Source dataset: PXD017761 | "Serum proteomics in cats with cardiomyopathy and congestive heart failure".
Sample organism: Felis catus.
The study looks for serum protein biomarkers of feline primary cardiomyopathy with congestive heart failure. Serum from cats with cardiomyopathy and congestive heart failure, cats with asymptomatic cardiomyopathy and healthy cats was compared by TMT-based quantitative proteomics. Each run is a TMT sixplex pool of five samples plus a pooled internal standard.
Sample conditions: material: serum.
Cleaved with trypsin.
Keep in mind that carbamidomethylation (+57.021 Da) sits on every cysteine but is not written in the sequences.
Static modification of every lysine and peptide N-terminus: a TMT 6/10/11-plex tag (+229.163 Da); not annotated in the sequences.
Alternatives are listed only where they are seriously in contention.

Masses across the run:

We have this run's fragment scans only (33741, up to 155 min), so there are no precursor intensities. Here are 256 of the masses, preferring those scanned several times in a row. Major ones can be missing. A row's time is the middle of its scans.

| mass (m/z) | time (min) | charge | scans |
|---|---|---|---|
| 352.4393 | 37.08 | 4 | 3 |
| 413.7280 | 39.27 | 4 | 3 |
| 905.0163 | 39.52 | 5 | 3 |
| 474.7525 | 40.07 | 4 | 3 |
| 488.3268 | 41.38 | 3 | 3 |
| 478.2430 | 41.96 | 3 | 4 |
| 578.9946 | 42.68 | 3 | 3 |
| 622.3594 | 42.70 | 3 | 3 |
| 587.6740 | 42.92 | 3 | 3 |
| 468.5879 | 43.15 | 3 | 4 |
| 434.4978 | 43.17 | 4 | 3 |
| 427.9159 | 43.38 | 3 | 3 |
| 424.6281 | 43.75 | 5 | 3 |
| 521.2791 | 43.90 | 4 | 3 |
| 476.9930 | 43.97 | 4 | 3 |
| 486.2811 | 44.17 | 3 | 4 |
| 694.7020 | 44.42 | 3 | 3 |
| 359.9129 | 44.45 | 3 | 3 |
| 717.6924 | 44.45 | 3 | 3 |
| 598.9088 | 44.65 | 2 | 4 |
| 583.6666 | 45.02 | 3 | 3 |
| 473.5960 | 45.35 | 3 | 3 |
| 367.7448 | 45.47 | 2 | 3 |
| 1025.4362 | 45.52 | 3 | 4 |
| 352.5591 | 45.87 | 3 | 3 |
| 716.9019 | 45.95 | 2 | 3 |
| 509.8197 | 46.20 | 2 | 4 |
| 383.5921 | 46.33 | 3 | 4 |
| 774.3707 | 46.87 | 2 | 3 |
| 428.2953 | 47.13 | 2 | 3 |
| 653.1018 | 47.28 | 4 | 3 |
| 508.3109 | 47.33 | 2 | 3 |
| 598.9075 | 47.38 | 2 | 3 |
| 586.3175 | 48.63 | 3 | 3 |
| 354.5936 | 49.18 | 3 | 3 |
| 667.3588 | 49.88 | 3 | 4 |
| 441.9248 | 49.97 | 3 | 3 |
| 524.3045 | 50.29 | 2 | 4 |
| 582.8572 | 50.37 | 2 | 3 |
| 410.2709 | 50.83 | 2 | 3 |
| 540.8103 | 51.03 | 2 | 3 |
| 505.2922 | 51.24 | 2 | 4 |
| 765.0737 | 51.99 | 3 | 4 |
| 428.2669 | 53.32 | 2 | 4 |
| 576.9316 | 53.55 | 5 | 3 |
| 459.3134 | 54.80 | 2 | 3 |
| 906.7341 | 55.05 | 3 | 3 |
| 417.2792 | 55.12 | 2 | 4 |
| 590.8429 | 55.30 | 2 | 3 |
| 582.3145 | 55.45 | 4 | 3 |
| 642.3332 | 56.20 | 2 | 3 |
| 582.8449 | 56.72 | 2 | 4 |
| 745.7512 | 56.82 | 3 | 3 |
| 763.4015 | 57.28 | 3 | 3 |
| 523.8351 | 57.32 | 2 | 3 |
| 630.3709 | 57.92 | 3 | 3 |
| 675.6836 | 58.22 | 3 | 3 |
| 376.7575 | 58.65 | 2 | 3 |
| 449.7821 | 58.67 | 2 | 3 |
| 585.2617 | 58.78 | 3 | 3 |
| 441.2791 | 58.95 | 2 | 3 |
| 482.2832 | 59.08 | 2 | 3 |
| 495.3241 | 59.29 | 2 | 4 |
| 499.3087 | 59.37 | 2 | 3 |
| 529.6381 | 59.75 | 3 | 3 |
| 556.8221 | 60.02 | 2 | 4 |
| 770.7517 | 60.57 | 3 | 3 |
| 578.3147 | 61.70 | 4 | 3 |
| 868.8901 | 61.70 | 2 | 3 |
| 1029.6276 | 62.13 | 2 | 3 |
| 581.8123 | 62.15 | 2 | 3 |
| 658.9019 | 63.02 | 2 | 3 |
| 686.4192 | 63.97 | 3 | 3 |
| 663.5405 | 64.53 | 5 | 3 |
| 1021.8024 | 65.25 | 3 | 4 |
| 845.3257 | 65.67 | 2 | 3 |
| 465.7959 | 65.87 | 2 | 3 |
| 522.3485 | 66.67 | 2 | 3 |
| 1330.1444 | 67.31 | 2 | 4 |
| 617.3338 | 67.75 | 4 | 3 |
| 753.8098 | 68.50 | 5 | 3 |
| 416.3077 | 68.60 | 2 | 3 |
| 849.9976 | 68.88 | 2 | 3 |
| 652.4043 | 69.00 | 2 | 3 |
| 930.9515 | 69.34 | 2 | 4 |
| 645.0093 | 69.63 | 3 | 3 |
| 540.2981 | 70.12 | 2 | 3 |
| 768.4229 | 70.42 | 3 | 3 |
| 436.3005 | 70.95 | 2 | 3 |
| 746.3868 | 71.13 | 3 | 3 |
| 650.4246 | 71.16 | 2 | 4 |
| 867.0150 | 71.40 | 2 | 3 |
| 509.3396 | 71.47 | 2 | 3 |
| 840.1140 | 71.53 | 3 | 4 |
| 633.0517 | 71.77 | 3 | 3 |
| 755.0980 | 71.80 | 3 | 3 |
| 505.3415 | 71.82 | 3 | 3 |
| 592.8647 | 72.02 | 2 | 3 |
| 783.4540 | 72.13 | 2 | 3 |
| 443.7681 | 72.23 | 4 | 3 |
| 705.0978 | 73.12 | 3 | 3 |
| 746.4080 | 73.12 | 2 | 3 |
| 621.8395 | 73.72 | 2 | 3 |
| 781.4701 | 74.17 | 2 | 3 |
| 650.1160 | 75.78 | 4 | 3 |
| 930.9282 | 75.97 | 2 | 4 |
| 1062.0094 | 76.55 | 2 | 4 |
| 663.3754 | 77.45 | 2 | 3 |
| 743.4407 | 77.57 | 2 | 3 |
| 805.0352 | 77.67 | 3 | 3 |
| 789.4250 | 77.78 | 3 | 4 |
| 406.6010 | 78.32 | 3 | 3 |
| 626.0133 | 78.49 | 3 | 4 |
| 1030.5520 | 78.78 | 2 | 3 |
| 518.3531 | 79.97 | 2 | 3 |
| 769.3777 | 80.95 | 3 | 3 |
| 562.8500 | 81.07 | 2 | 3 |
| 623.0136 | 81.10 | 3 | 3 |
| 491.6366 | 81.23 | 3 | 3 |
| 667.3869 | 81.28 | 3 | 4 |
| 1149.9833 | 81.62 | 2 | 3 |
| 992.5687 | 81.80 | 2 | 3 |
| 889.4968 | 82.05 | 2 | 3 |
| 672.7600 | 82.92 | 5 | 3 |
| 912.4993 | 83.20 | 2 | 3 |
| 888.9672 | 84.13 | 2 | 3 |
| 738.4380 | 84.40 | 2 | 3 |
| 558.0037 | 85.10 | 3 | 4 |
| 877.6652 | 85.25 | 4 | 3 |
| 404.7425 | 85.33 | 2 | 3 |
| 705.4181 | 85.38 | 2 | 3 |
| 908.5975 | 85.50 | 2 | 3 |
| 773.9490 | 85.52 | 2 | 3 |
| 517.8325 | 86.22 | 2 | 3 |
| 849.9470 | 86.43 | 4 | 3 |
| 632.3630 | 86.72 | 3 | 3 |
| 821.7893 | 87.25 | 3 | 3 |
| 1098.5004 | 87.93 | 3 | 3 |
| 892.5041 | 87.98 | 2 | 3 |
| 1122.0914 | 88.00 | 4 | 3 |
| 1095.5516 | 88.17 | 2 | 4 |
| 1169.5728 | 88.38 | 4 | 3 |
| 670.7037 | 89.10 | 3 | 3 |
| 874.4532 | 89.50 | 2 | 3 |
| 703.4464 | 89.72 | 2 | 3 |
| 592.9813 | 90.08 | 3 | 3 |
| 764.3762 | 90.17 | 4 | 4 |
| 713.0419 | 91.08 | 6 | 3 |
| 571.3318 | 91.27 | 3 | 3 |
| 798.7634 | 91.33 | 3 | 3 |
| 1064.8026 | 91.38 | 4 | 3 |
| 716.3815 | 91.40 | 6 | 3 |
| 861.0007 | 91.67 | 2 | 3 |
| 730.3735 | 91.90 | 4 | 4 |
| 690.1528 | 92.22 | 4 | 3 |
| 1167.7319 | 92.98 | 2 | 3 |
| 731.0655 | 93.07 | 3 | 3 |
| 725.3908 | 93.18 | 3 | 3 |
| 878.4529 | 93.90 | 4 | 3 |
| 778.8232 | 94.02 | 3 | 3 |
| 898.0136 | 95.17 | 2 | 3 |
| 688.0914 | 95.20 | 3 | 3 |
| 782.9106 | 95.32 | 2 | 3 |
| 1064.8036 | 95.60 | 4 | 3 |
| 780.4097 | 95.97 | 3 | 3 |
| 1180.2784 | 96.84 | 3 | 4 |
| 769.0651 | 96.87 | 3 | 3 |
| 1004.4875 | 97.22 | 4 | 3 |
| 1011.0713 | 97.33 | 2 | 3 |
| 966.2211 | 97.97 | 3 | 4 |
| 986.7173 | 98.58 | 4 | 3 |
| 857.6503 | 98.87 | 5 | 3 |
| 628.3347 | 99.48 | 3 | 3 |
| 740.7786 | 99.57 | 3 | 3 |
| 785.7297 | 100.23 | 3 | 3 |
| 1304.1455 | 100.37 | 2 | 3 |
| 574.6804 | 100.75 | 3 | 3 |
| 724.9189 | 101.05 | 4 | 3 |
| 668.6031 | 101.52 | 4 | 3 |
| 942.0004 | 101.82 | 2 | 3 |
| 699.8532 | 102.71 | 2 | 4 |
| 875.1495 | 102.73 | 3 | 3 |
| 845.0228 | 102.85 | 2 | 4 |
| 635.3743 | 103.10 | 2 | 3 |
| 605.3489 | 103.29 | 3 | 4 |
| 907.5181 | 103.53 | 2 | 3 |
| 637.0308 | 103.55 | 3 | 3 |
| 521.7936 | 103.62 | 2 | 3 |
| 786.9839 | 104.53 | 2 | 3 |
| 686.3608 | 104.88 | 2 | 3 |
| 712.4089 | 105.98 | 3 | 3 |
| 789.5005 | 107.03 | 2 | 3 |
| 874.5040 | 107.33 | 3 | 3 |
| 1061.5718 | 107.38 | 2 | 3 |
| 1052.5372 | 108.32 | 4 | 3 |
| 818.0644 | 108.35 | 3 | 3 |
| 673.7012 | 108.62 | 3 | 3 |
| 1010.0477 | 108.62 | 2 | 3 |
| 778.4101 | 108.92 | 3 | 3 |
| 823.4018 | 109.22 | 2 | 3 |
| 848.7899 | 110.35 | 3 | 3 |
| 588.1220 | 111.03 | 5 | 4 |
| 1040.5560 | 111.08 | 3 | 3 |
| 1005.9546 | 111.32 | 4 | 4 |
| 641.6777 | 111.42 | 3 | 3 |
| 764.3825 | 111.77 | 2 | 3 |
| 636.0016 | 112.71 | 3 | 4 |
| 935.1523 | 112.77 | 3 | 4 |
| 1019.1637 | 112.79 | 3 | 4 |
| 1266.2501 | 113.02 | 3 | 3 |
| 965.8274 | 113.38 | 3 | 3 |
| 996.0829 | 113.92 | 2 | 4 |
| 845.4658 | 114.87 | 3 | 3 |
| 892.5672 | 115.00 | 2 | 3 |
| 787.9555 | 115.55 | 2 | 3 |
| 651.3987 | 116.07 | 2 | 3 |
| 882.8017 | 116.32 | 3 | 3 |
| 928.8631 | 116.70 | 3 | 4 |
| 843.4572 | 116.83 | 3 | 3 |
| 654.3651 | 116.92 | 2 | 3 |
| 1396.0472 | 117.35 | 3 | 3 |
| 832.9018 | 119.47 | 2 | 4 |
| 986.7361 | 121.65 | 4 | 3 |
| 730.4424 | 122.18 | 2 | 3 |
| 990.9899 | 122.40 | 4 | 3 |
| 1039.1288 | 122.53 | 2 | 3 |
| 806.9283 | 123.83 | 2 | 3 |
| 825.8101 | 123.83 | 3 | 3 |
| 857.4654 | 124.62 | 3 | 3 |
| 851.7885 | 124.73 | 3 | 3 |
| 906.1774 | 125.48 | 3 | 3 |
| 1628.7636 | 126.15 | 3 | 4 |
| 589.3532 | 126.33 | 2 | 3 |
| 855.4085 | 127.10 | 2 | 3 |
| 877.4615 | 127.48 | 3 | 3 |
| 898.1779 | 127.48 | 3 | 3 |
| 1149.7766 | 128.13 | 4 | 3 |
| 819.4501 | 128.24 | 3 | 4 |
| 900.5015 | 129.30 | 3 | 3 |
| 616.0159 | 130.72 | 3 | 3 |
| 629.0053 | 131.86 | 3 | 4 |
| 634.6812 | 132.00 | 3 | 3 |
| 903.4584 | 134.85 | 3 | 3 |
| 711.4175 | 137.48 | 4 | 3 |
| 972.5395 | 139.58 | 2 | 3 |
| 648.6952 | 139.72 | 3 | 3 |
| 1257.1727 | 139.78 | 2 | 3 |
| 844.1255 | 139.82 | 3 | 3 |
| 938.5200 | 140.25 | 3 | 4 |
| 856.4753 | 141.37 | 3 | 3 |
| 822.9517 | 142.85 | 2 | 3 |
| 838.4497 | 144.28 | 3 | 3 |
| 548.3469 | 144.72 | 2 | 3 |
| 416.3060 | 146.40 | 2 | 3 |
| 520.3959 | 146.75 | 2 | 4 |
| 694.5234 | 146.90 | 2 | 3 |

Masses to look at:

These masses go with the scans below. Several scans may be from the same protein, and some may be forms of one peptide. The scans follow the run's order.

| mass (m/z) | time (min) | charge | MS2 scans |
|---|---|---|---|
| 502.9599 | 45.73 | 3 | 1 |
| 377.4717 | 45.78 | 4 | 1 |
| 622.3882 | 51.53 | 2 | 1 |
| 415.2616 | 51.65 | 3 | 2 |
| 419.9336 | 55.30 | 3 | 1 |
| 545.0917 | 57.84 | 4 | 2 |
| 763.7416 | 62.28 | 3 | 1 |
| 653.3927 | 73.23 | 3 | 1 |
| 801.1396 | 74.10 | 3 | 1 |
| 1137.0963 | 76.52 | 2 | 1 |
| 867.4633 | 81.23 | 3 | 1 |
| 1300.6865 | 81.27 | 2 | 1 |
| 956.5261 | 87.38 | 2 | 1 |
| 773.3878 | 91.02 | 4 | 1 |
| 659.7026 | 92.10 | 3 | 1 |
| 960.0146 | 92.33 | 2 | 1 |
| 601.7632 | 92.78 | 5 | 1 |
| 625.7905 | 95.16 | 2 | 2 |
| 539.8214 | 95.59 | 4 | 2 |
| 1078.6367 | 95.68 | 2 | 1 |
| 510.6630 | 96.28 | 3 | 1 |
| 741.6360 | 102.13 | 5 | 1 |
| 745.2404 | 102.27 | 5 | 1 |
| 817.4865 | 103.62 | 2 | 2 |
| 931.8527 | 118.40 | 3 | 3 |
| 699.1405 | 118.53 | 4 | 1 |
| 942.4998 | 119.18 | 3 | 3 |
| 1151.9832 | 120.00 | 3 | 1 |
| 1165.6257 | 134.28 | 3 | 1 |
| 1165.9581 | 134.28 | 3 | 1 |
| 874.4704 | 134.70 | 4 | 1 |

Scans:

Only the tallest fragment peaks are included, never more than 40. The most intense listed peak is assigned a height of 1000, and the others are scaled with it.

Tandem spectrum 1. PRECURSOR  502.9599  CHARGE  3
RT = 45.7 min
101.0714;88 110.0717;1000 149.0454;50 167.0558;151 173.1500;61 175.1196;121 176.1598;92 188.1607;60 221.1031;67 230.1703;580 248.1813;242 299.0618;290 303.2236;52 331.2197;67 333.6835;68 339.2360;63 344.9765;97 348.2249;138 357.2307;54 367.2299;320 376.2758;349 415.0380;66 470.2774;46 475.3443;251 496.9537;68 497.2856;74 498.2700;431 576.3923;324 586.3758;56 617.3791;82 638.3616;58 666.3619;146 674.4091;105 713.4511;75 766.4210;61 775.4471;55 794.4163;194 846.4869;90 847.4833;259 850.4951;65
Call: HMPAQHTVK
Match confidence: 0.99
Fragment matches: 376.2758 y1 +K; 475.3443 y2 +V; 576.3923 y3 +T; 713.4511 y4 +H; 357.2307 y4^2; 367.2299 b1 +H; 498.2700 b2 +M; 666.3619 b4 +PA; 333.6835 b4^2; 794.4163 b5 +Q; 348.2249 y4-H2O^2; 339.2360 a1; 470.2774 a2; 638.3616 a4; 766.4210 a5; 496.9537 p-H2O^3; 497.2856 p-NH3^3; 101.0714 Imm-Q; 110.0717 Imm-H; 230.1703 cleaved tag

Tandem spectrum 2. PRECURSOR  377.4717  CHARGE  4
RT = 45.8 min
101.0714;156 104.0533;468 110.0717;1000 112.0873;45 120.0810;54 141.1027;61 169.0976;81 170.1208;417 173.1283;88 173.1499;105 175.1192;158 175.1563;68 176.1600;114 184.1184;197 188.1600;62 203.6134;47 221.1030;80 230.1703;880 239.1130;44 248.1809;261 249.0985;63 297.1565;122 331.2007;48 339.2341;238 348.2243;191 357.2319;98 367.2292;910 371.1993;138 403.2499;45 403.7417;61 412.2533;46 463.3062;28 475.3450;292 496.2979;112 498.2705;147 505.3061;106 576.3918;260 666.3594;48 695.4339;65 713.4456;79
Same neutral mass as scan 1, at another charge and at about the same time. Recurring here: scan 1's b1, b2, b4, y2, y3, y4 and y4^2.
Call: HMPAQHTVK
Match confidence: 0.99
Fragment matches: 475.3450 y2 +VK; 576.3918 y3 +T; 713.4456 y4 +H; 357.2319 y4^2; 505.3061 y7^2 +PAQ; 367.2292 b1 +H; 184.1184 b1^2; 498.2705 b2 +M; 666.3594 b4 +PA; 348.2243 y4-H2O^2; 412.2533 y5-H2O^2; 496.2979 y7-H2O^2; 339.2341 a1; 141.1027 int. PA-CO; 169.0976 int. PA; 221.1030 int. HT-H2O; 239.1130 int. HT; 297.1565 int. PAQ; 101.0714 Imm-Q; 104.0533 Imm-M; 110.0717 Imm-H; 230.1703 cleaved tag

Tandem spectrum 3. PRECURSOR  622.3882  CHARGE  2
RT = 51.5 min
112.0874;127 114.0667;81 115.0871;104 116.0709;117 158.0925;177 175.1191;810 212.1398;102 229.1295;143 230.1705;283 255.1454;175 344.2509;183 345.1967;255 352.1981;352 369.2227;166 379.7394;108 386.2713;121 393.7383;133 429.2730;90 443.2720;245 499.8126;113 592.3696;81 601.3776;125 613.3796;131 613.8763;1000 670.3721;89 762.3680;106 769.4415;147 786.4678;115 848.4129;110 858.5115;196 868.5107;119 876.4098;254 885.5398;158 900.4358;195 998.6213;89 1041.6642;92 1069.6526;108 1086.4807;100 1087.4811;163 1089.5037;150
Call: RAETVVIAR
Match confidence: 0.99
Fragment matches: 175.1191 y1 +R; 858.5115 y8; 386.2713 b1 +R; 786.4678 b5; 393.7383 b5^2; 885.5398 b6 +V; 443.2720 b6^2; 998.6213 b7 +I; 499.8126 b7^2; 1069.6526 b8 +A; 158.0925 y1-NH3; 229.1295 y2-NH3; 670.3721 b4-NH3; 769.4415 b5-NH3; 868.5107 b6-NH3; 1041.6642 a8; 613.3796 p-H2O^2; 613.8763 p-NH3^2; 112.0874 Imm-R-NH3; 230.1705 cleaved tag

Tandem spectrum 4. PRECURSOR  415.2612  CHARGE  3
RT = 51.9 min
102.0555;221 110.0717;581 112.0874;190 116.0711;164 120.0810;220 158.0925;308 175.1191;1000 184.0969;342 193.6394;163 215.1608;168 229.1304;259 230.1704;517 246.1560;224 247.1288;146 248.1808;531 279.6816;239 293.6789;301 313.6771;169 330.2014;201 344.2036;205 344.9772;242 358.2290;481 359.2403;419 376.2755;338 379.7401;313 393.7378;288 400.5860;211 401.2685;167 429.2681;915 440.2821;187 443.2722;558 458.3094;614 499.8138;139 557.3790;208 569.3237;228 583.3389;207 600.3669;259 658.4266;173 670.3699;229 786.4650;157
Same neutral mass as scan 3, at another charge and at about the same time. The peaks in common include scan 3's b5, b5^2, b6^2, b7^2 and y1.
Call: RAETVVIAR
Match confidence: 0.99
Fragment matches: 175.1191 y1 +R; 246.1560 y2 +A; 359.2403 y3 +I; 458.3094 y4 +V; 557.3790 y5 +V; 658.4266 y6 +T; 193.6394 b1^2 +R; 293.6789 b3^2 +AE; 344.2036 b4^2 +T; 786.4650 b5 +V; 393.7378 b5^2; 443.2722 b6^2 +V; 499.8138 b7^2 +I; 158.0925 y1-NH3; 229.1304 y2-NH3; 440.2821 b2-NH3; 569.3237 b3-NH3; 670.3699 b4-NH3; 102.0555 Imm-E; 112.0874 Imm-R-NH3; 230.1704 cleaved tag

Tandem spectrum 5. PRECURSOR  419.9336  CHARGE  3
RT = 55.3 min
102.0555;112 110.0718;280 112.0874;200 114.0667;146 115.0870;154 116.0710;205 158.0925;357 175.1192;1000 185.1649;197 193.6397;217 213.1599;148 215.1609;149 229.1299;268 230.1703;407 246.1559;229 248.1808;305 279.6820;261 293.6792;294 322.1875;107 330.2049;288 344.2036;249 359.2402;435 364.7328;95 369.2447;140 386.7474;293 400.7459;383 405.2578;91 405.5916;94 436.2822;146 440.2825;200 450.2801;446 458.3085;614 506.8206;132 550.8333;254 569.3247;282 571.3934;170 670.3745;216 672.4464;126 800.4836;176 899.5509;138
Call: none found

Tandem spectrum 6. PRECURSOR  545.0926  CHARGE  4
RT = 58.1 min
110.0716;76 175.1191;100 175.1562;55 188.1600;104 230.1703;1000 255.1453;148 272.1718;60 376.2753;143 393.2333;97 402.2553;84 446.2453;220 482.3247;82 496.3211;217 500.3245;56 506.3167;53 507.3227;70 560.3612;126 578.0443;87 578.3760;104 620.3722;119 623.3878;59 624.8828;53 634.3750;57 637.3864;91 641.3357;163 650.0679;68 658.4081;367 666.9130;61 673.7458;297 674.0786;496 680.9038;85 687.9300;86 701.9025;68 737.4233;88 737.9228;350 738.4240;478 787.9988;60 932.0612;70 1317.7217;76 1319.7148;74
Call: TDKPVYKPGQK
Match confidence: 0.99
Fragment matches: 376.2753 y1 +K; 658.4081 y4 +PGQ; 687.9300 y8^2; 578.0443 y9^3 +K; 446.2453 b2 +TD; 402.2553 b3^2 +K; 507.3227 b7^3; 230.1703 cleaved tag; 578.3760 y9^3 M+1

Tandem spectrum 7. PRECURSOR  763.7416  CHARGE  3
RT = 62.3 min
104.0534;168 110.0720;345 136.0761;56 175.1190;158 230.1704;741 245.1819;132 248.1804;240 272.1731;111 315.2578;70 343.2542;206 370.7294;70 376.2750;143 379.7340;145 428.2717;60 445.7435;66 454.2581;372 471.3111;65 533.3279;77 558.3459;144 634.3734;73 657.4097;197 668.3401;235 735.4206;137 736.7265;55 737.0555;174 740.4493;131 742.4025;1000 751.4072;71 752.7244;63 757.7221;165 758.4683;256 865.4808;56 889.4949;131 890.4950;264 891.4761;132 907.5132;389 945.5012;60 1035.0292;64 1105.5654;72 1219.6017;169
Call: IQSVTMSENVPAM[Oxidation]VERPR
Match confidence: 0.90
Fragment matches: 175.1190 y1 +R; 272.1731 y2 +P; 428.2717 y3 +R; 343.2542 b1 +I; 471.3111 b2 +Q; 558.3459 b3 +S; 657.4097 b4 +V; 758.4683 b5 +T; 889.4949 b6 +M; 1105.5654 b8 +SE; 1219.6017 b9 +N; 907.5132 y8-CH4SO; 740.4493 b5-H2O; 315.2578 a1; 742.4025 p-CH4SO^3; 757.7221 p-H2O^3; 104.0534 Imm-M; 230.1704 cleaved tag

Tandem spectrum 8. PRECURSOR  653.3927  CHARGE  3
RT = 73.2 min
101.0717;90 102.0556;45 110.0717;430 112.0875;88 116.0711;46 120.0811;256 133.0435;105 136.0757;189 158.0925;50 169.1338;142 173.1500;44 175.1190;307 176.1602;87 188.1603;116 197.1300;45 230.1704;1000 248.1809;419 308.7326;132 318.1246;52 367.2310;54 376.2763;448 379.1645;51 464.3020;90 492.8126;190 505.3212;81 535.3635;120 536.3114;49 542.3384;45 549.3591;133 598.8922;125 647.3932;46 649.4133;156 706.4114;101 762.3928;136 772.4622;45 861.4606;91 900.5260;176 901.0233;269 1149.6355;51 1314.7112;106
Call: GKPVSGLVTINVCR
Match confidence: 0.99
Fragment matches: 175.1190 y1 +R; 762.3928 y6; 861.4606 y7 +V; 1314.7112 y12; 464.3020 b5^2; 492.8126 b6^2 +G; 549.3591 b7^2 +L; 598.8922 b8^2 +V; 649.4133 b9^2 +T; 158.0925 y1-NH3; 318.1246 y2-NH3; 647.3932 p-H2O^3; 112.0875 Imm-R-NH3; 133.0435 Imm-C(cam); 230.1704 cleaved tag

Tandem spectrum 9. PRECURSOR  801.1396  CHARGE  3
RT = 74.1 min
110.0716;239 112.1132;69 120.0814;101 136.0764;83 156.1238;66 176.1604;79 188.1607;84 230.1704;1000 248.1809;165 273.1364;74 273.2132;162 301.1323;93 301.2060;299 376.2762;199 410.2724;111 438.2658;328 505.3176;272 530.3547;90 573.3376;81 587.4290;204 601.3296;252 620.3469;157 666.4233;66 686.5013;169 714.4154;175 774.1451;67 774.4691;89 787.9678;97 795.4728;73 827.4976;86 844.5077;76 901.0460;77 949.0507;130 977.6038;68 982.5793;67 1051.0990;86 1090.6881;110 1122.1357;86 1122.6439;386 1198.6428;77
Call: AHYILNEQILKDEK
Match confidence: 0.99
Fragment matches: 376.2762 y1 +K; 505.3176 y2 +E; 620.3469 y3 +D; 977.6038 y4 +K; 1090.6881 y5 +L; 666.4233 y7^2 +QI; 787.9678 y9^2 +NE; 844.5077 y10^2 +L; 901.0460 y11^2 +I; 982.5793 y12^2 +Y; 1051.0990 y13^2 +H; 301.2060 b1 +A; 438.2658 b2 +H; 601.3296 b3 +Y; 714.4154 b4 +I; 827.4976 b5 +L; 1198.6428 b8 +NEQ; 949.0507 b12^2; 273.2132 a1; 410.2724 a2; 573.3376 a3; 795.4728 p-NH3^3; 273.1364 int. HY-CO; 301.1323 int. HY; 110.0716 Imm-H; 136.0764 Imm-Y; 230.1704 cleaved tag

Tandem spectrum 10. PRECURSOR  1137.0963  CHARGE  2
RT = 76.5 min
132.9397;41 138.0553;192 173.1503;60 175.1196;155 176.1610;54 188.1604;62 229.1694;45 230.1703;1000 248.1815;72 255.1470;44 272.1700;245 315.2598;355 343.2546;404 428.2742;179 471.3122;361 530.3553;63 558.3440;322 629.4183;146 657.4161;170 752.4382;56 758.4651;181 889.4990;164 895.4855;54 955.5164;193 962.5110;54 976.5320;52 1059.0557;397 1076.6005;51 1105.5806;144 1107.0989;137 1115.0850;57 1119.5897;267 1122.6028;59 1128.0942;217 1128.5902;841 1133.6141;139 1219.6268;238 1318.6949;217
Relative to scan 7, this peptide measures about 16.02 Da lighter. Shared peaks include scan 7's b4, b5, b6, b8, b9, y1, y2 and y3.
Call: IQSVTMSENVPAMVERPR
Match confidence: 0.90
Fragment matches: 175.1196 y1 +R; 272.1700 y2 +P; 428.2742 y3 +R; 955.5164 y8; 343.2546 b1 +I; 471.3122 b2 +Q; 558.3440 b3 +S; 657.4161 b4 +V; 758.4651 b5 +T; 889.4990 b6 +M; 976.5320 b7 +S; 1105.5806 b8 +E; 1219.6268 b9 +N; 1318.6949 b10 +V; 255.1470 y2-NH3; 315.2598 a1; 530.3553 a3; 629.4183 a4; 1128.0942 p-H2O^2; 1128.5902 p-NH3^2; 230.1703 cleaved tag

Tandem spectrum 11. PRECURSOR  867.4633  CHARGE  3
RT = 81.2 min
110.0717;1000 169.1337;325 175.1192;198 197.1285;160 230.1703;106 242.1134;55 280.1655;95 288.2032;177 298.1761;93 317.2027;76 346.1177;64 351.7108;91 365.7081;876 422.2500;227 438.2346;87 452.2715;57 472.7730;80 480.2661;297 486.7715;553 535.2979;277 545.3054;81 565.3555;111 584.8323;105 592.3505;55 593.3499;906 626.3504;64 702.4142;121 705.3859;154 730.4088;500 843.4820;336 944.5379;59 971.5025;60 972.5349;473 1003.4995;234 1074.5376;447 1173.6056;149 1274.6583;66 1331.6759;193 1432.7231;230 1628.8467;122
Call: SYLHLEPVTGTVACGQIQEIR
Match confidence: 0.99
Fragment matches: 175.1192 y1 +R; 288.2032 y2 +I; 545.3054 y4 +QE; 1003.4995 y8; 1074.5376 y9 +A; 1173.6056 y10 +V; 1274.6583 y11 +T; 1331.6759 y12 +G; 1432.7231 y13 +T; 1628.8467 y15 +PV; 317.2027 b1 +S; 480.2661 b2 +Y; 593.3499 b3 +L; 730.4088 b4 +H; 365.7081 b4^2; 422.2500 b5^2 +L; 972.5349 b6 +E; 486.7715 b6^2; 535.2979 b7^2 +P; 584.8323 b8^2 +V; 626.3504 b9-H2O^2; 705.3859 b11-H2O^2; 452.2715 a2; 565.3555 a3; 702.4142 a4; 944.5379 a6; 169.1337 int. PV-CO; 197.1285 int. PV; 280.1655 int. PVT-H2O; 298.1761 int. PVT; 346.1177 int. CGQ; 110.0717 Imm-H; 230.1703 cleaved tag

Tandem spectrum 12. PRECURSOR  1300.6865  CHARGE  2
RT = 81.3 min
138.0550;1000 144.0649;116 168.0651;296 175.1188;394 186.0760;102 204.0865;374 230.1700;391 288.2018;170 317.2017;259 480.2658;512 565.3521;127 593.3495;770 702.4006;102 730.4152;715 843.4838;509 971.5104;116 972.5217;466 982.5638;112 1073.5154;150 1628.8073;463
The same neutral mass as scan 11, in a different charge state and at about the same time. Shared peaks include scan 11's b1, b2, b3, b4, b6, y1 and y2.
Call: SYLHLEPVTGTVACGQIQEIR
Match confidence: 0.90
Fragment matches: 175.1188 y1 +R; 288.2018 y2 +I; 317.2017 b1 +S; 480.2658 b2 +Y; 593.3495 b3 +L; 730.4152 b4 +H; 843.4838 b5 +L; 972.5217 b6 +E; 565.3521 a3; 230.1700 cleaved tag

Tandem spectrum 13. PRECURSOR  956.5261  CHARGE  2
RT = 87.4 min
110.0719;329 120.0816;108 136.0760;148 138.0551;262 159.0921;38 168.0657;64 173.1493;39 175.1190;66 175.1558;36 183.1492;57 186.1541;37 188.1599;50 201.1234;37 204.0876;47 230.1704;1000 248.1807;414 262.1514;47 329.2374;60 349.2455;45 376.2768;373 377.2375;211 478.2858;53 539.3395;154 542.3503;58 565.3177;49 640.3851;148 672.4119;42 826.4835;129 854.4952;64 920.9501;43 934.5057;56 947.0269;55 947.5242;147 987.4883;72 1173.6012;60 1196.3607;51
Call: FTSSSFTVSVTYK
Match confidence: 0.99
Fragment matches: 376.2768 y1 +K; 539.3395 y2 +Y; 640.3851 y3 +T; 826.4835 y5 +SV; 377.2375 b1 +F; 478.2858 b2 +T; 565.3177 b3 +S; 987.4883 b7; 1173.6012 b9 +VS; 349.2455 a1; 947.5242 p-H2O^2; 120.0816 Imm-F; 136.0760 Imm-Y; 230.1704 cleaved tag

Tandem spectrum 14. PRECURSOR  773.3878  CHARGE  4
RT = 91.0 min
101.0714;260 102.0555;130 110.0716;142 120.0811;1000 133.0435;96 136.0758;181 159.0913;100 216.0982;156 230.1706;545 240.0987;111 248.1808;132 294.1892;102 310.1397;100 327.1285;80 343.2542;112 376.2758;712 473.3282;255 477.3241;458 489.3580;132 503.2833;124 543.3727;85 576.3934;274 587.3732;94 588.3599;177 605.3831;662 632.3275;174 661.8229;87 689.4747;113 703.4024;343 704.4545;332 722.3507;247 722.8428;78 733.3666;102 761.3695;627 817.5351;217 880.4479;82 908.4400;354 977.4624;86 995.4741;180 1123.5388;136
Call: ICEEFSQQADDQGCFTQLVQTK
Match confidence: 0.90
Fragment matches: 376.2758 y1 +K; 477.3241 y2 +T; 605.3831 y3 +Q; 704.4545 y4 +V; 817.5351 y5 +L; 343.2542 b1 +I; 503.2833 b2 +C; 632.3275 b3 +E; 761.3695 b4 +E; 908.4400 b5 +F; 995.4741 b6 +S; 1123.5388 b7 +Q; 587.3732 y3-H2O; 588.3599 y3-NH3; 294.1892 y3-H2O^2; 977.4624 b6-H2O; 880.4479 a5; 216.0982 int. SQ; 101.0714 Imm-Q; 102.0555 Imm-E; 120.0811 Imm-F; 133.0435 Imm-C(cam); 230.1706 cleaved tag

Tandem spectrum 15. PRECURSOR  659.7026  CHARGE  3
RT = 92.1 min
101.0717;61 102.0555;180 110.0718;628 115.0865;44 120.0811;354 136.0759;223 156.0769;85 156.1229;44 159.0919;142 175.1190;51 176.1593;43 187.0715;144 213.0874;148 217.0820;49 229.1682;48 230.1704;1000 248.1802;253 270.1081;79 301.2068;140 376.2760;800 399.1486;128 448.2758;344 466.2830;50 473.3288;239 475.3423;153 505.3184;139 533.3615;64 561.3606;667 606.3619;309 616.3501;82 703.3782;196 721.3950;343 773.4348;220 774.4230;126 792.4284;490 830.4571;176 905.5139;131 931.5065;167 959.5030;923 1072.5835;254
Call: AFLPDGEIIADTEK
Match confidence: 0.99
Fragment matches: 376.2760 y1 +K; 505.3184 y2 +E; 606.3619 y3 +T; 721.3950 y4 +D; 792.4284 y5 +A; 905.5139 y6 +I; 301.2068 b1 +A; 448.2758 b2 +F; 561.3606 b3 +L; 773.4348 b5 +PD; 830.4571 b6 +G; 959.5030 b7 +E; 1072.5835 b8 +I; 703.3782 y4-H2O; 774.4230 y5-H2O; 533.3615 a3; 931.5065 a7; 187.0715 int. GE; 213.0874 int. PD; 217.0820 int. DT; 270.1081 int. PDG; 399.1486 int. PDGE; 102.0555 Imm-E; 120.0811 Imm-F; 230.1704 cleaved tag

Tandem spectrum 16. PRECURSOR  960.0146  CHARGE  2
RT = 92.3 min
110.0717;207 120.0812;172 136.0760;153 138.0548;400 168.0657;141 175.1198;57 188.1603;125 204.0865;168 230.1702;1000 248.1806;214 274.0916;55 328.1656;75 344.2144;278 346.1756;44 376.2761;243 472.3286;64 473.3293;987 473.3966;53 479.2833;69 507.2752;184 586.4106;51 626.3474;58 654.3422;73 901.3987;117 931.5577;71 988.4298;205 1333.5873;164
Call: NYFSCSPFTIPK
Match confidence: 0.99
Fragment matches: 376.2761 y1 +K; 473.3293 y2 +P; 586.4106 y3 +I; 344.2144 b1 +N; 507.2752 b2 +Y; 654.3422 b3 +F; 901.3987 b5 +SC; 988.4298 b6 +S; 1333.5873 b9 +PFT; 479.2833 a2; 626.3474 a3; 328.1656 int. PFT-H2O; 346.1756 int. PFT; 120.0812 Imm-F; 136.0760 Imm-Y; 230.1702 cleaved tag

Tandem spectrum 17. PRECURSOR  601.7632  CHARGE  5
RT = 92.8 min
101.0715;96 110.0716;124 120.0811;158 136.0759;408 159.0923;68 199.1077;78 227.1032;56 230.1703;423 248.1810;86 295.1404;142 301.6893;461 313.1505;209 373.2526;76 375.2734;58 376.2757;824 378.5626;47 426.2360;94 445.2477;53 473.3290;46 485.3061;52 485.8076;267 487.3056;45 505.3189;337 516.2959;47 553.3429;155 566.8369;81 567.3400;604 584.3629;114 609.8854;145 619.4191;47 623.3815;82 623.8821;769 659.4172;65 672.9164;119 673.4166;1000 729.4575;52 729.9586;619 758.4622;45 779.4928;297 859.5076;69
Call: ASKPQYLVLVPSQLYTGVPEK
Match confidence: 0.99
Fragment matches: 376.2757 y1 +K; 505.3189 y2 +E; 301.6893 y3^2 +P; 758.4622 y5 +GV; 859.5076 y6 +T; 373.2526 b3^2 +ASK; 485.8076 b5^2 +PQ; 567.3400 b6^2 +Y; 623.8821 b7^2 +L; 673.4166 b8^2 +V; 729.9586 b9^2 +L; 779.4928 b10^2 +V; 487.3056 y2-H2O; 584.3629 y3-H2O; 199.1077 int. PE-CO; 227.1032 int. PE; 295.1404 int. PSQ-H2O; 313.1505 int. PSQ; 426.2360 int. PSQL; 101.0715 Imm-Q; 136.0759 Imm-Y; 230.1703 cleaved tag

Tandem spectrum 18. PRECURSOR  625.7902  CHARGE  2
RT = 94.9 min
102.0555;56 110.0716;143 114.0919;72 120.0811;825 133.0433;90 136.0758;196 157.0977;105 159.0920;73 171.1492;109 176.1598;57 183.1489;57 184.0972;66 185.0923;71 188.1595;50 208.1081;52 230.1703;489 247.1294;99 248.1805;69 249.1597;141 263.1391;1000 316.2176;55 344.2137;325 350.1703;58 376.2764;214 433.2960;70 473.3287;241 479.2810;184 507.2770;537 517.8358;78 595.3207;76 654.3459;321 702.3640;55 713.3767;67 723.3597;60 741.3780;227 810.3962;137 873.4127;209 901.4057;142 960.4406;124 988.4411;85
Relative to scan 16, this peptide measures about 668.45 Da lighter. Shared peaks include scan 16's b1, b2, b3, b5 and b6.
Call: NYFSCSPF
Match confidence: 0.99
Fragment matches: 263.1391 y2 +PF; 350.1703 y3 +S; 344.2137 b1 +N; 507.2770 b2 +Y; 654.3459 b3 +F; 741.3780 b4 +S; 901.4057 b5 +C; 988.4411 b6 +S; 316.2176 a1; 479.2810 a2; 873.4127 a5; 960.4406 a6; 157.0977 int. SP-CO; 185.0923 int. SP; 120.0811 Imm-F; 133.0433 Imm-C(cam); 136.0758 Imm-Y; 230.1703 cleaved tag

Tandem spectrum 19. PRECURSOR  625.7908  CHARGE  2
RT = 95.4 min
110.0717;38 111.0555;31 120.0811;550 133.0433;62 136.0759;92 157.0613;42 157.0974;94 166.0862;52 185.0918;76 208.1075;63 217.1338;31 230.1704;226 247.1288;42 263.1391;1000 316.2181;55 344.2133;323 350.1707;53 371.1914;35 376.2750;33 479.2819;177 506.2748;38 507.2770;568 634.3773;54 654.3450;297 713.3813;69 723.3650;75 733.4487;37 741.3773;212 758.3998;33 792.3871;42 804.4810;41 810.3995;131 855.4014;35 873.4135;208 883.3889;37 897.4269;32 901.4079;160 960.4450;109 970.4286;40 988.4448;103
Same precursor as scan 18. Recurring here: scan 18's b1, b2, b3, b4, b5, b6, y2 and y3.
Call: NYFSCSPF
Match confidence: 0.99
Fragment matches: 166.0862 y1 +F; 263.1391 y2 +P; 350.1707 y3 +S; 344.2133 b1 +N; 507.2770 b2 +Y; 654.3450 b3 +F; 741.3773 b4 +S; 901.4079 b5 +C; 988.4448 b6 +S; 723.3650 b4-H2O; 883.3889 b5-H2O; 970.4286 b6-H2O; 316.2181 a1; 479.2819 a2; 713.3813 a4; 873.4135 a5; 960.4450 a6; 157.0974 int. SP-CO; 185.0918 int. SP; 120.0811 Imm-F; 133.0433 Imm-C(cam); 136.0759 Imm-Y; 230.1704 cleaved tag

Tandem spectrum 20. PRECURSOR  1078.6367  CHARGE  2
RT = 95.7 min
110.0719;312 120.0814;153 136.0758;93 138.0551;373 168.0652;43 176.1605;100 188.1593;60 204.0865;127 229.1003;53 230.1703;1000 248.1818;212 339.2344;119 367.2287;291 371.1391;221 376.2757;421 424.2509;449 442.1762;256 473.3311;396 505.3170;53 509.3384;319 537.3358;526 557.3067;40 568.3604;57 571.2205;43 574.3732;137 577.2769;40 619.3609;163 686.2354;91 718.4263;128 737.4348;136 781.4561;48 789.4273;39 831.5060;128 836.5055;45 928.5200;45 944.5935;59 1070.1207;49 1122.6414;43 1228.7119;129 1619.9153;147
Call: HGLPFFGQVLLVNEK
Match confidence: 0.99
Fragment matches: 376.2757 y1 +K; 505.3170 y2 +E; 619.3609 y3 +N; 718.4263 y4 +V; 831.5060 y5 +L; 944.5935 y6 +L; 1619.9153 y12; 367.2287 b1 +H; 424.2509 b2 +G; 537.3358 b3 +L; 781.4561 b5 +PF; 928.5200 b6 +F; 557.3067 b8^2 +GQ; 339.2344 a1; 509.3384 a3; 1070.1207 p-NH3^2; 577.2769 int. PFFGQ; 110.0719 Imm-H; 120.0814 Imm-F; 230.1703 cleaved tag

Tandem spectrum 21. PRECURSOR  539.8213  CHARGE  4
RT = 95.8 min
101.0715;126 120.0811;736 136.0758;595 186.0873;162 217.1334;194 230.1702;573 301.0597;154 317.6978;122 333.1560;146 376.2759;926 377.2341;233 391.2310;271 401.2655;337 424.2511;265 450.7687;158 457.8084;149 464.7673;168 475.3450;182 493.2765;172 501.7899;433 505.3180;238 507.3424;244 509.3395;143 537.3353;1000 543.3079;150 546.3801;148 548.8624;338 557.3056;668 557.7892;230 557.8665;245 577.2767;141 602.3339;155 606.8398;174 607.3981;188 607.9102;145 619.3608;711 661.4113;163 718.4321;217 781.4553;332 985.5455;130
The same neutral mass as scan 20, at another charge and at about the same time. Recurring here: that scan's b2, b3, b5, b8^2, y1, y2, y3 and y4.
Call: HGLPFFGQVLLVNEK
Match confidence: 0.99
Fragment matches: 376.2759 y1 +K; 505.3180 y2 +E; 619.3608 y3 +N; 718.4321 y4 +V; 424.2511 b2 +HG; 537.3353 b3 +L; 317.6978 b4^2 +P; 781.4553 b5 +F; 391.2310 b5^2; 464.7673 b6^2 +F; 985.5455 b7 +G; 493.2765 b7^2; 557.3056 b8^2 +Q; 606.8398 b9^2 +V; 602.3339 y3-NH3; 509.3395 a3; 186.0873 int. GQ; 333.1560 int. FGQ; 577.2767 int. PFFGQ; 101.0715 Imm-Q; 120.0811 Imm-F; 230.1702 cleaved tag

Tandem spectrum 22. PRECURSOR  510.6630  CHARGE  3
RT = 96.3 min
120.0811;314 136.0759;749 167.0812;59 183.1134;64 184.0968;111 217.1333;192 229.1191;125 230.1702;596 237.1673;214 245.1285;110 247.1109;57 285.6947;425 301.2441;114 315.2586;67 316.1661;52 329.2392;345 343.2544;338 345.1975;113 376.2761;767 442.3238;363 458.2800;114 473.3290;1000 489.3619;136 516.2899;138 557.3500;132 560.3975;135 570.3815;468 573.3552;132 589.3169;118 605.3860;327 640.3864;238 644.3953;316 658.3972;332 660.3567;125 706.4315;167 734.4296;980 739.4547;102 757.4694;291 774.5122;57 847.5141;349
Call: LVYELLPPK
Match confidence: 0.99
Fragment matches: 376.2761 y1 +K; 473.3290 y2 +P; 237.1673 y2^2; 570.3815 y3 +P; 285.6947 y3^2; 343.2544 b1 +L; 442.3238 b2 +V; 605.3860 b3 +Y; 734.4296 b4 +E; 847.5141 b5 +L; 315.2586 a1; 706.4315 a4; 136.0759 Imm-Y; 230.1702 cleaved tag

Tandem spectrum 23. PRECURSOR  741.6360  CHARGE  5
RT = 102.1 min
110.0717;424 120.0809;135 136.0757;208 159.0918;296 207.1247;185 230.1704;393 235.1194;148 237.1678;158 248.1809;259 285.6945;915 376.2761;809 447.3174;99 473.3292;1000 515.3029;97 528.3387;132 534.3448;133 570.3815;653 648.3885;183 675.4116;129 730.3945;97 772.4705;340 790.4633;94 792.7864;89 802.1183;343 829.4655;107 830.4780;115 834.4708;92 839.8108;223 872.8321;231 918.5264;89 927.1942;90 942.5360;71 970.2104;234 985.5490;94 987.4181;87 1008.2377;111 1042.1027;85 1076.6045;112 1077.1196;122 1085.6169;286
Relative to scan 22, this peptide measures about 2174.18 Da heavier. Recurring here: scan 22's y1, y2, y2^2, y3 and y3^2.
Call: AVDQSVLLMKPEAELSPHLVYELLPPK
Match confidence: 0.99
Fragment matches: 376.2761 y1 +K; 473.3292 y2 +P; 237.1678 y2^2; 570.3815 y3 +P; 285.6945 y3^2; 515.3029 b3 +AVD; 730.3945 b5 +QS; 829.4655 b6 +V; 942.5360 b7 +L; 772.4705 b10^2 +LMK; 985.5490 b14^2; 1042.1027 b15^2 +L; 1085.6169 b16^2 +S; 802.1183 b18^3 +PH; 839.8108 b19^3 +L; 872.8321 b20^3 +V; 927.1942 b21^3 +Y; 970.2104 b22^3 +E; 1076.6045 b16-H2O^2; 207.1247 int. PH-CO; 235.1194 int. PH; 110.0717 Imm-H; 136.0757 Imm-Y; 230.1704 cleaved tag

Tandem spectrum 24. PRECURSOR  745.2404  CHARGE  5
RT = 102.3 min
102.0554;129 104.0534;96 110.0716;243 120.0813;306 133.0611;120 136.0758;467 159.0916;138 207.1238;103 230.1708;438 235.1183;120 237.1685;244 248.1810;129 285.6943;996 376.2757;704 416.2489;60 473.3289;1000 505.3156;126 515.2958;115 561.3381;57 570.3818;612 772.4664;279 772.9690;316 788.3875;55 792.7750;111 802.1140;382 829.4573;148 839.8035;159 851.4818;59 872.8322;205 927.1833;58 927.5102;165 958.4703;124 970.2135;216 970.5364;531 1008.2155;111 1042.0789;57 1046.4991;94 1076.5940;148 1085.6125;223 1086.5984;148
Call: AVDQSVLLMKPEAELSPH[Oxidation]LVYELLPPK isolated at M+2
Match confidence: 0.20
Other candidates: AVDQSVLLMKPEAELSP[Oxidation]HLVYELLPPK isolated at M+2 (0.10)
The doubt is over which residue is modified.
Fragment matches (first sequence): 376.2757 y1 +K; 473.3289 y2 +P; 237.1685 y2^2; 570.3818 y3 +P; 285.6943 y3^2; 829.4573 b6; 772.4664 b10^2; 1085.6125 b16^2; 102.0554 Imm-E; 104.0534 Imm-M; 110.0716 Imm-H; 136.0758 Imm-Y; 230.1708 cleaved tag; 772.9690 b10^2 M+1

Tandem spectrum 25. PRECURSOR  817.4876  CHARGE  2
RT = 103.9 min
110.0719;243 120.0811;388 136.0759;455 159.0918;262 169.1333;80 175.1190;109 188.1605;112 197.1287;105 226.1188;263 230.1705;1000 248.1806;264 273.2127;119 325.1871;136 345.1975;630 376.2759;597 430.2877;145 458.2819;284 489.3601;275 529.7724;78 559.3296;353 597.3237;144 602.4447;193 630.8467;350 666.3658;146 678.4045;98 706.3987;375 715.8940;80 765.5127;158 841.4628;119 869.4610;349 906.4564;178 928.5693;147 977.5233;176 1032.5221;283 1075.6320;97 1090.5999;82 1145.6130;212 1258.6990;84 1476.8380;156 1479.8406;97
Call: DLTFYYLIK
Match confidence: 0.99
Fragment matches: 376.2759 y1 +K; 489.3601 y2 +I; 602.4447 y3 +L; 765.5127 y4 +Y; 928.5693 y5 +Y; 1075.6320 y6 +F; 345.1975 b1 +D; 458.2819 b2 +L; 559.3296 b3 +T; 706.3987 b4 +F; 869.4610 b5 +Y; 1032.5221 b6 +Y; 1145.6130 b7 +L; 1258.6990 b8 +I; 430.2877 a2; 678.4045 a4; 841.4628 a5; 120.0811 Imm-F; 136.0759 Imm-Y; 230.1705 cleaved tag

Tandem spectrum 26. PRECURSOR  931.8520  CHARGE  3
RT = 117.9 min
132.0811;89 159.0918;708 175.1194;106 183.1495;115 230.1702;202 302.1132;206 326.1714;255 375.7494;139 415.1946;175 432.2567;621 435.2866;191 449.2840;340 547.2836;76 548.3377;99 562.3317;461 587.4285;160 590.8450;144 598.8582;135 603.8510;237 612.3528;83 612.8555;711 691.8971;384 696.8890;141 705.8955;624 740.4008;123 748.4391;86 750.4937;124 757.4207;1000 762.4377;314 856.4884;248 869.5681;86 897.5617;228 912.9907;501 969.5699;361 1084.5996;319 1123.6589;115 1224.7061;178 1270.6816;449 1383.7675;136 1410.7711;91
Call: KYFPETWIWDLVPLDLSGR
Match confidence: 0.99
Fragment matches: 175.1194 y1 +R; 432.2567 y4 +LSG; 547.2836 y5 +D; 757.4207 y7 +PL; 856.4884 y8 +V; 969.5699 y9 +L; 1084.5996 y10 +D; 1270.6816 y11 +W; 1383.7675 y12 +I; 587.4285 b1 +K; 750.4937 b2 +Y; 375.7494 b2^2; 897.5617 b3 +F; 449.2840 b3^2; 1123.6589 b5 +PE; 562.3317 b5^2; 1224.7061 b6 +T; 612.8555 b6^2; 1410.7711 b7 +W; 705.8955 b7^2; 762.4377 b8^2 +I; 912.9907 b10^2 +WD; 740.4008 y7-NH3; 603.8510 b6-H2O^2; 696.8890 b7-H2O^2; 869.5681 a3; 302.1132 int. WD; 326.1714 int. PLD; 415.1946 int. IWD; 159.0918 Imm-W; 230.1702 cleaved tag

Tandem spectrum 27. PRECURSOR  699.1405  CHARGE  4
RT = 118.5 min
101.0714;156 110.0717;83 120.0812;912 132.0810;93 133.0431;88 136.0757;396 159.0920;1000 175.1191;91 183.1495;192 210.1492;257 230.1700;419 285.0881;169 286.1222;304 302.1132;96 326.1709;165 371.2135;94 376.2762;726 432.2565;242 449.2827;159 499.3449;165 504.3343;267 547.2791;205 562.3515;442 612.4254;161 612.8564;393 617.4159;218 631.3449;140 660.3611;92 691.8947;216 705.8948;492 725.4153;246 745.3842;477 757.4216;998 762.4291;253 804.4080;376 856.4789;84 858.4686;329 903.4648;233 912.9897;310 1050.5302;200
The same neutral mass as scan 26, in a different charge state. The peaks in common include scan 26's b7^2, b8^2, b10^2, y1, y4, y5, y7 and y8.
Call: KYFPETWIWDLVPLDLSGR
Match confidence: 0.99
Fragment matches: 175.1191 y1 +R; 432.2565 y4 +LSG; 547.2791 y5 +D; 660.3611 y6 +L; 757.4216 y7 +P; 856.4789 y8 +V; 449.2827 b3^2 +KYF; 612.8564 b6^2 +PET; 705.8948 b7^2 +W; 762.4291 b8^2 +I; 912.9897 b10^2 +WD; 302.1132 int. WD; 326.1709 int. PLD; 120.0812 Imm-F; 136.0757 Imm-Y; 159.0920 Imm-W; 230.1700 cleaved tag

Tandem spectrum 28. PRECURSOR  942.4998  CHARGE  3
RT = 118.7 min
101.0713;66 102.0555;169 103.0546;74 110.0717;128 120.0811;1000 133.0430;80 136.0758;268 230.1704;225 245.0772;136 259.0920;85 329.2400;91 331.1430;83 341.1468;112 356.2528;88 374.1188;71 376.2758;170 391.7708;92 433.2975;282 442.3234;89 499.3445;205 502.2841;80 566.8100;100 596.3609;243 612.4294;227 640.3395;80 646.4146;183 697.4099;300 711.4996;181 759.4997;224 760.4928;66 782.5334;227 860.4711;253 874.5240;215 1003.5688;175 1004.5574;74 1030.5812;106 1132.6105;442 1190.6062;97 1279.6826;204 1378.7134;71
Call: VIGFLDEEFVVSACGLYTYGK
Match confidence: 0.99
Fragment matches: 376.2758 y1 +K; 433.2975 y2 +G; 596.3609 y3 +Y; 697.4099 y4 +T; 860.4711 y5 +Y; 1030.5812 y7 +GL; 1190.6062 y8 +C; 329.2400 b1 +V; 442.3234 b2 +I; 499.3445 b3 +G; 646.4146 b4 +F; 759.4997 b5 +L; 874.5240 b6 +D; 1003.5688 b7 +E; 1132.6105 b8 +E; 1279.6826 b9 +F; 245.0772 int. DE; 259.0920 int. EE; 331.1430 int. CGL; 374.1188 int. DEE; 102.0555 Imm-E; 120.0811 Imm-F; 133.0430 Imm-C(cam); 136.0758 Imm-Y; 230.1704 cleaved tag

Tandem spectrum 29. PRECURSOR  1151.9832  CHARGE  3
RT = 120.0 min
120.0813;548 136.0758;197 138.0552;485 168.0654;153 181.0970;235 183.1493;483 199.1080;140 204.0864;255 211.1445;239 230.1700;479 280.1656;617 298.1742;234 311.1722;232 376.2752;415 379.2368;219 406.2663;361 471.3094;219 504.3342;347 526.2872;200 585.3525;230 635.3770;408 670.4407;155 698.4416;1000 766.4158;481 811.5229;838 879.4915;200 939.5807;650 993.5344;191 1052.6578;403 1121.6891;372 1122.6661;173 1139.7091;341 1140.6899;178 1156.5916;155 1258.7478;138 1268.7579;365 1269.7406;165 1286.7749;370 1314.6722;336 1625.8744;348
Call: LQGGLIQLSFP[Oxidation]LSVEPTLGTYNIMMQK isolated at M+1
Match confidence: 0.70
Other candidates: LQGGLIQLSFPLSVEP[Oxidation]TLGTYNIMMQK isolated at M+1 (0.15)
The doubt is over which residue is modified.
Fragment matches (first sequence): 376.2752 y1 +K; 504.3342 y2 +Q; 635.3770 y3 +M; 766.4158 y4 +M; 879.4915 y5 +I; 993.5344 y6 +N; 1156.5916 y7 +Y; 1314.6722 y9 +GT; 1625.8744 y12 +PTL; 471.3094 b2 +LQ; 585.3525 b4 +GG; 698.4416 b5 +L; 811.5229 b6 +I; 939.5807 b7 +Q; 1052.6578 b8 +L; 1139.7091 b9 +S; 1286.7749 b10 +F; 1121.6891 b9-H2O; 1122.6661 b9-NH3; 1268.7579 b10-H2O; 1269.7406 b10-NH3; 670.4407 a5; 181.0970 int. PT-H2O; 199.1080 int. PT; 120.0813 Imm-F; 136.0758 Imm-Y; 230.1700 cleaved tag

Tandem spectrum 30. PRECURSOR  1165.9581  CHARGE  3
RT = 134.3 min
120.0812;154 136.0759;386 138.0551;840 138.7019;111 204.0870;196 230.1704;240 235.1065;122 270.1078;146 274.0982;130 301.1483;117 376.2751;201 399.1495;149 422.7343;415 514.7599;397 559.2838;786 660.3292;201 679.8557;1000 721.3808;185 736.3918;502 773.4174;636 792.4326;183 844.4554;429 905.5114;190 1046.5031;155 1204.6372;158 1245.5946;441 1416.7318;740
Call: VESDIASDAQLLLYAFLPDGEIIADTEK isolated at M+1
Match confidence: 0.90
Fragment matches: 376.2751 y1 +K; 721.3808 y4 +DTE; 792.4326 y5 +A; 905.5114 y6 +I; 1204.6372 y9 +GEI; 1416.7318 y11 +PD; 660.3292 b4; 773.4174 b5 +I; 844.4554 b6 +A; 1046.5031 b8 +SD; 1245.5946 b10 +AQ; 235.1065 int. YA; 270.1078 int. PDG; 399.1495 int. PDGE; 120.0812 Imm-F; 136.0759 Imm-Y; 230.1704 cleaved tag

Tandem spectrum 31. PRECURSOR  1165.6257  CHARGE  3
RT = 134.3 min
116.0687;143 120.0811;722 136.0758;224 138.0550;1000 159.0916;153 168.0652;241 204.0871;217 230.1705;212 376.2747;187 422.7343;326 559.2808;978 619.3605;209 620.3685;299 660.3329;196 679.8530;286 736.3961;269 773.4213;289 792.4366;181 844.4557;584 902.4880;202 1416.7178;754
Call: VESDIASDAQLLLYAFLPDGEIIADTEK
Match confidence: 0.60
Fragment matches: 376.2747 y1 +K; 792.4366 y5; 1416.7178 y11; 660.3329 b4; 773.4213 b5 +I; 844.4557 b6 +A; 120.0811 Imm-F; 136.0758 Imm-Y; 230.1705 cleaved tag

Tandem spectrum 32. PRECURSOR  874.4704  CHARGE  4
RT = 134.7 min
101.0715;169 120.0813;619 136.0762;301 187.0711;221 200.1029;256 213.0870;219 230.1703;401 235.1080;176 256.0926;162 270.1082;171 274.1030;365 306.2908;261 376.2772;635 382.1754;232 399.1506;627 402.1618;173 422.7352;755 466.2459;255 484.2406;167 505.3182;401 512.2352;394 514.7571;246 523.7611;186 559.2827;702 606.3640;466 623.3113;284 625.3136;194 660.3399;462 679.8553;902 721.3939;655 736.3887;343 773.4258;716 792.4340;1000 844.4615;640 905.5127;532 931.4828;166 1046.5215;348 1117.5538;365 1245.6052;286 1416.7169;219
Against scan 15, this peptide measures about 1517.77 Da heavier. Shared peaks include scan 15's y1, y2, y3, y4, y5 and y6.
Call: VESDIASDAQLLLYAFLPDGEIIADTEK
Match confidence: 0.99
Fragment matches: 376.2772 y1 +K; 505.3182 y2 +E; 606.3640 y3 +T; 721.3939 y4 +D; 792.4340 y5 +A; 905.5127 y6 +I; 660.3399 b4; 773.4258 b5 +I; 844.4615 b6 +A; 931.4828 b7 +S; 1046.5215 b8 +D; 1117.5538 b9 +A; 1245.6052 b10 +Q; 187.0711 int. DA; 200.1029 int. AQ; 213.0870 int. PD; 235.1080 int. YA; 256.0926 int. ASD-H2O; 270.1082 int. PDG; 274.1030 int. ASD; 382.1754 int. YAF; 399.1506 int. PDGE; 402.1618 int. SDAQ; 512.2352 int. PDGEI; 101.0715 Imm-Q; 120.0813 Imm-F; 136.0762 Imm-Y; 230.1703 cleaved tag

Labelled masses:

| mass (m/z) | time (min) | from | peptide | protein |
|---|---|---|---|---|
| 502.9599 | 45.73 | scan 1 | HMPAQHTVK | PZP |
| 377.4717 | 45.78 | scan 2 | HMPAQHTVK | PZP |
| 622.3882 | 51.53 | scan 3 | RAETVVIAR | PZP |
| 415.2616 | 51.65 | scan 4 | RAETVVIAR | PZP |
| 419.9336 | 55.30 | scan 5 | unassigned | - |
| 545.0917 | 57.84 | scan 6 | TDKPVYKPGQK | PZP |
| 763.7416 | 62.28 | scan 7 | IQSVTMSENVPAM[Oxidation]VERPR | PZP |
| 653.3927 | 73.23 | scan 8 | GKPVSGLVTINVCR | PZP |
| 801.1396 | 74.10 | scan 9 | AHYILNEQILKDEK | PZP |
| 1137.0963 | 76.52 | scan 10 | IQSVTMSENVPAMVERPR | PZP |
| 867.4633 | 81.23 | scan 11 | SYLHLEPVTGTVACGQIQEIR | PZP |
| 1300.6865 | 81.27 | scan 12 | SYLHLEPVTGTVACGQIQEIR | PZP |
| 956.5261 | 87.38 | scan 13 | FTSSSFTVSVTYK | PZP |
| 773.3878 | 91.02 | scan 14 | ICEEFSQQADDQGCFTQLVQTK | PZP |
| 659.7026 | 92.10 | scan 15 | AFLPDGEIIADTEK | PZP |
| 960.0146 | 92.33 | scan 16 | NYFSCSPFTIPK | PZP |
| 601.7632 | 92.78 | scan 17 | ASKPQYLVLVPSQLYTGVPEK | PZP |
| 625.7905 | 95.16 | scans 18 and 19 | NYFSCSPF | PZP |
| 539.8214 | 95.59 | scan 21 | HGLPFFGQVLLVNEK | PZP |
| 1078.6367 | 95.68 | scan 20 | HGLPFFGQVLLVNEK | PZP |
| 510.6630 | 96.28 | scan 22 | LVYELLPPK | PZP |
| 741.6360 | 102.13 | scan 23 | AVDQSVLLMKPEAELSPHLVYELLPPK | PZP |
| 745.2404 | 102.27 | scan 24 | AVDQSVLLMKPEAELSPH[Oxidation]LVYELLPPK isolated at M+2 (only a guess) | PZP, if the peptide is right |
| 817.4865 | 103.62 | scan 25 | DLTFYYLIK | PZP |
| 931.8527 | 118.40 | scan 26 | KYFPETWIWDLVPLDLSGR | PZP |
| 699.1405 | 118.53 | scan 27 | KYFPETWIWDLVPLDLSGR | PZP |
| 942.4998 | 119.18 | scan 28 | VIGFLDEEFVVSACGLYTYGK | PZP |
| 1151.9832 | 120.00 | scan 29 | LQGGLIQLSFP[Oxidation]LSVEPTLGTYNIMMQK isolated at M+1 (site uncertain) | PZP |
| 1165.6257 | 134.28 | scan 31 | VESDIASDAQLLLYAFLPDGEIIADTEK (uncertain) | PZP, if the peptide is right |
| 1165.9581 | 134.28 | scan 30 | VESDIASDAQLLLYAFLPDGEIIADTEK isolated at M+1 | PZP |
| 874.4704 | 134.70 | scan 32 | VESDIASDAQLLLYAFLPDGEIIADTEK | PZP |

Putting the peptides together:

- Scans 1, 2, 3, 4, 6, 7, 8, 9, 10, 11, 12, 13, 14, 15, 16, 17, 18, 19, 20, 21, 22, 23, 25, 26, 27, 28, 29, 30 and 32: 21 peptides of Pregnancy zone protein-like (PZP, A0ABI7YCX2). These scans cover residues 25-45, 81-92, 121-140, 180-206, 235-267, 284-305, 359-373, 412-424, 439-447, 455-498, 528-555, 597-623, 717-734 and 740-758 of its 1485 residues. Scans 24 and 31 may belong here too.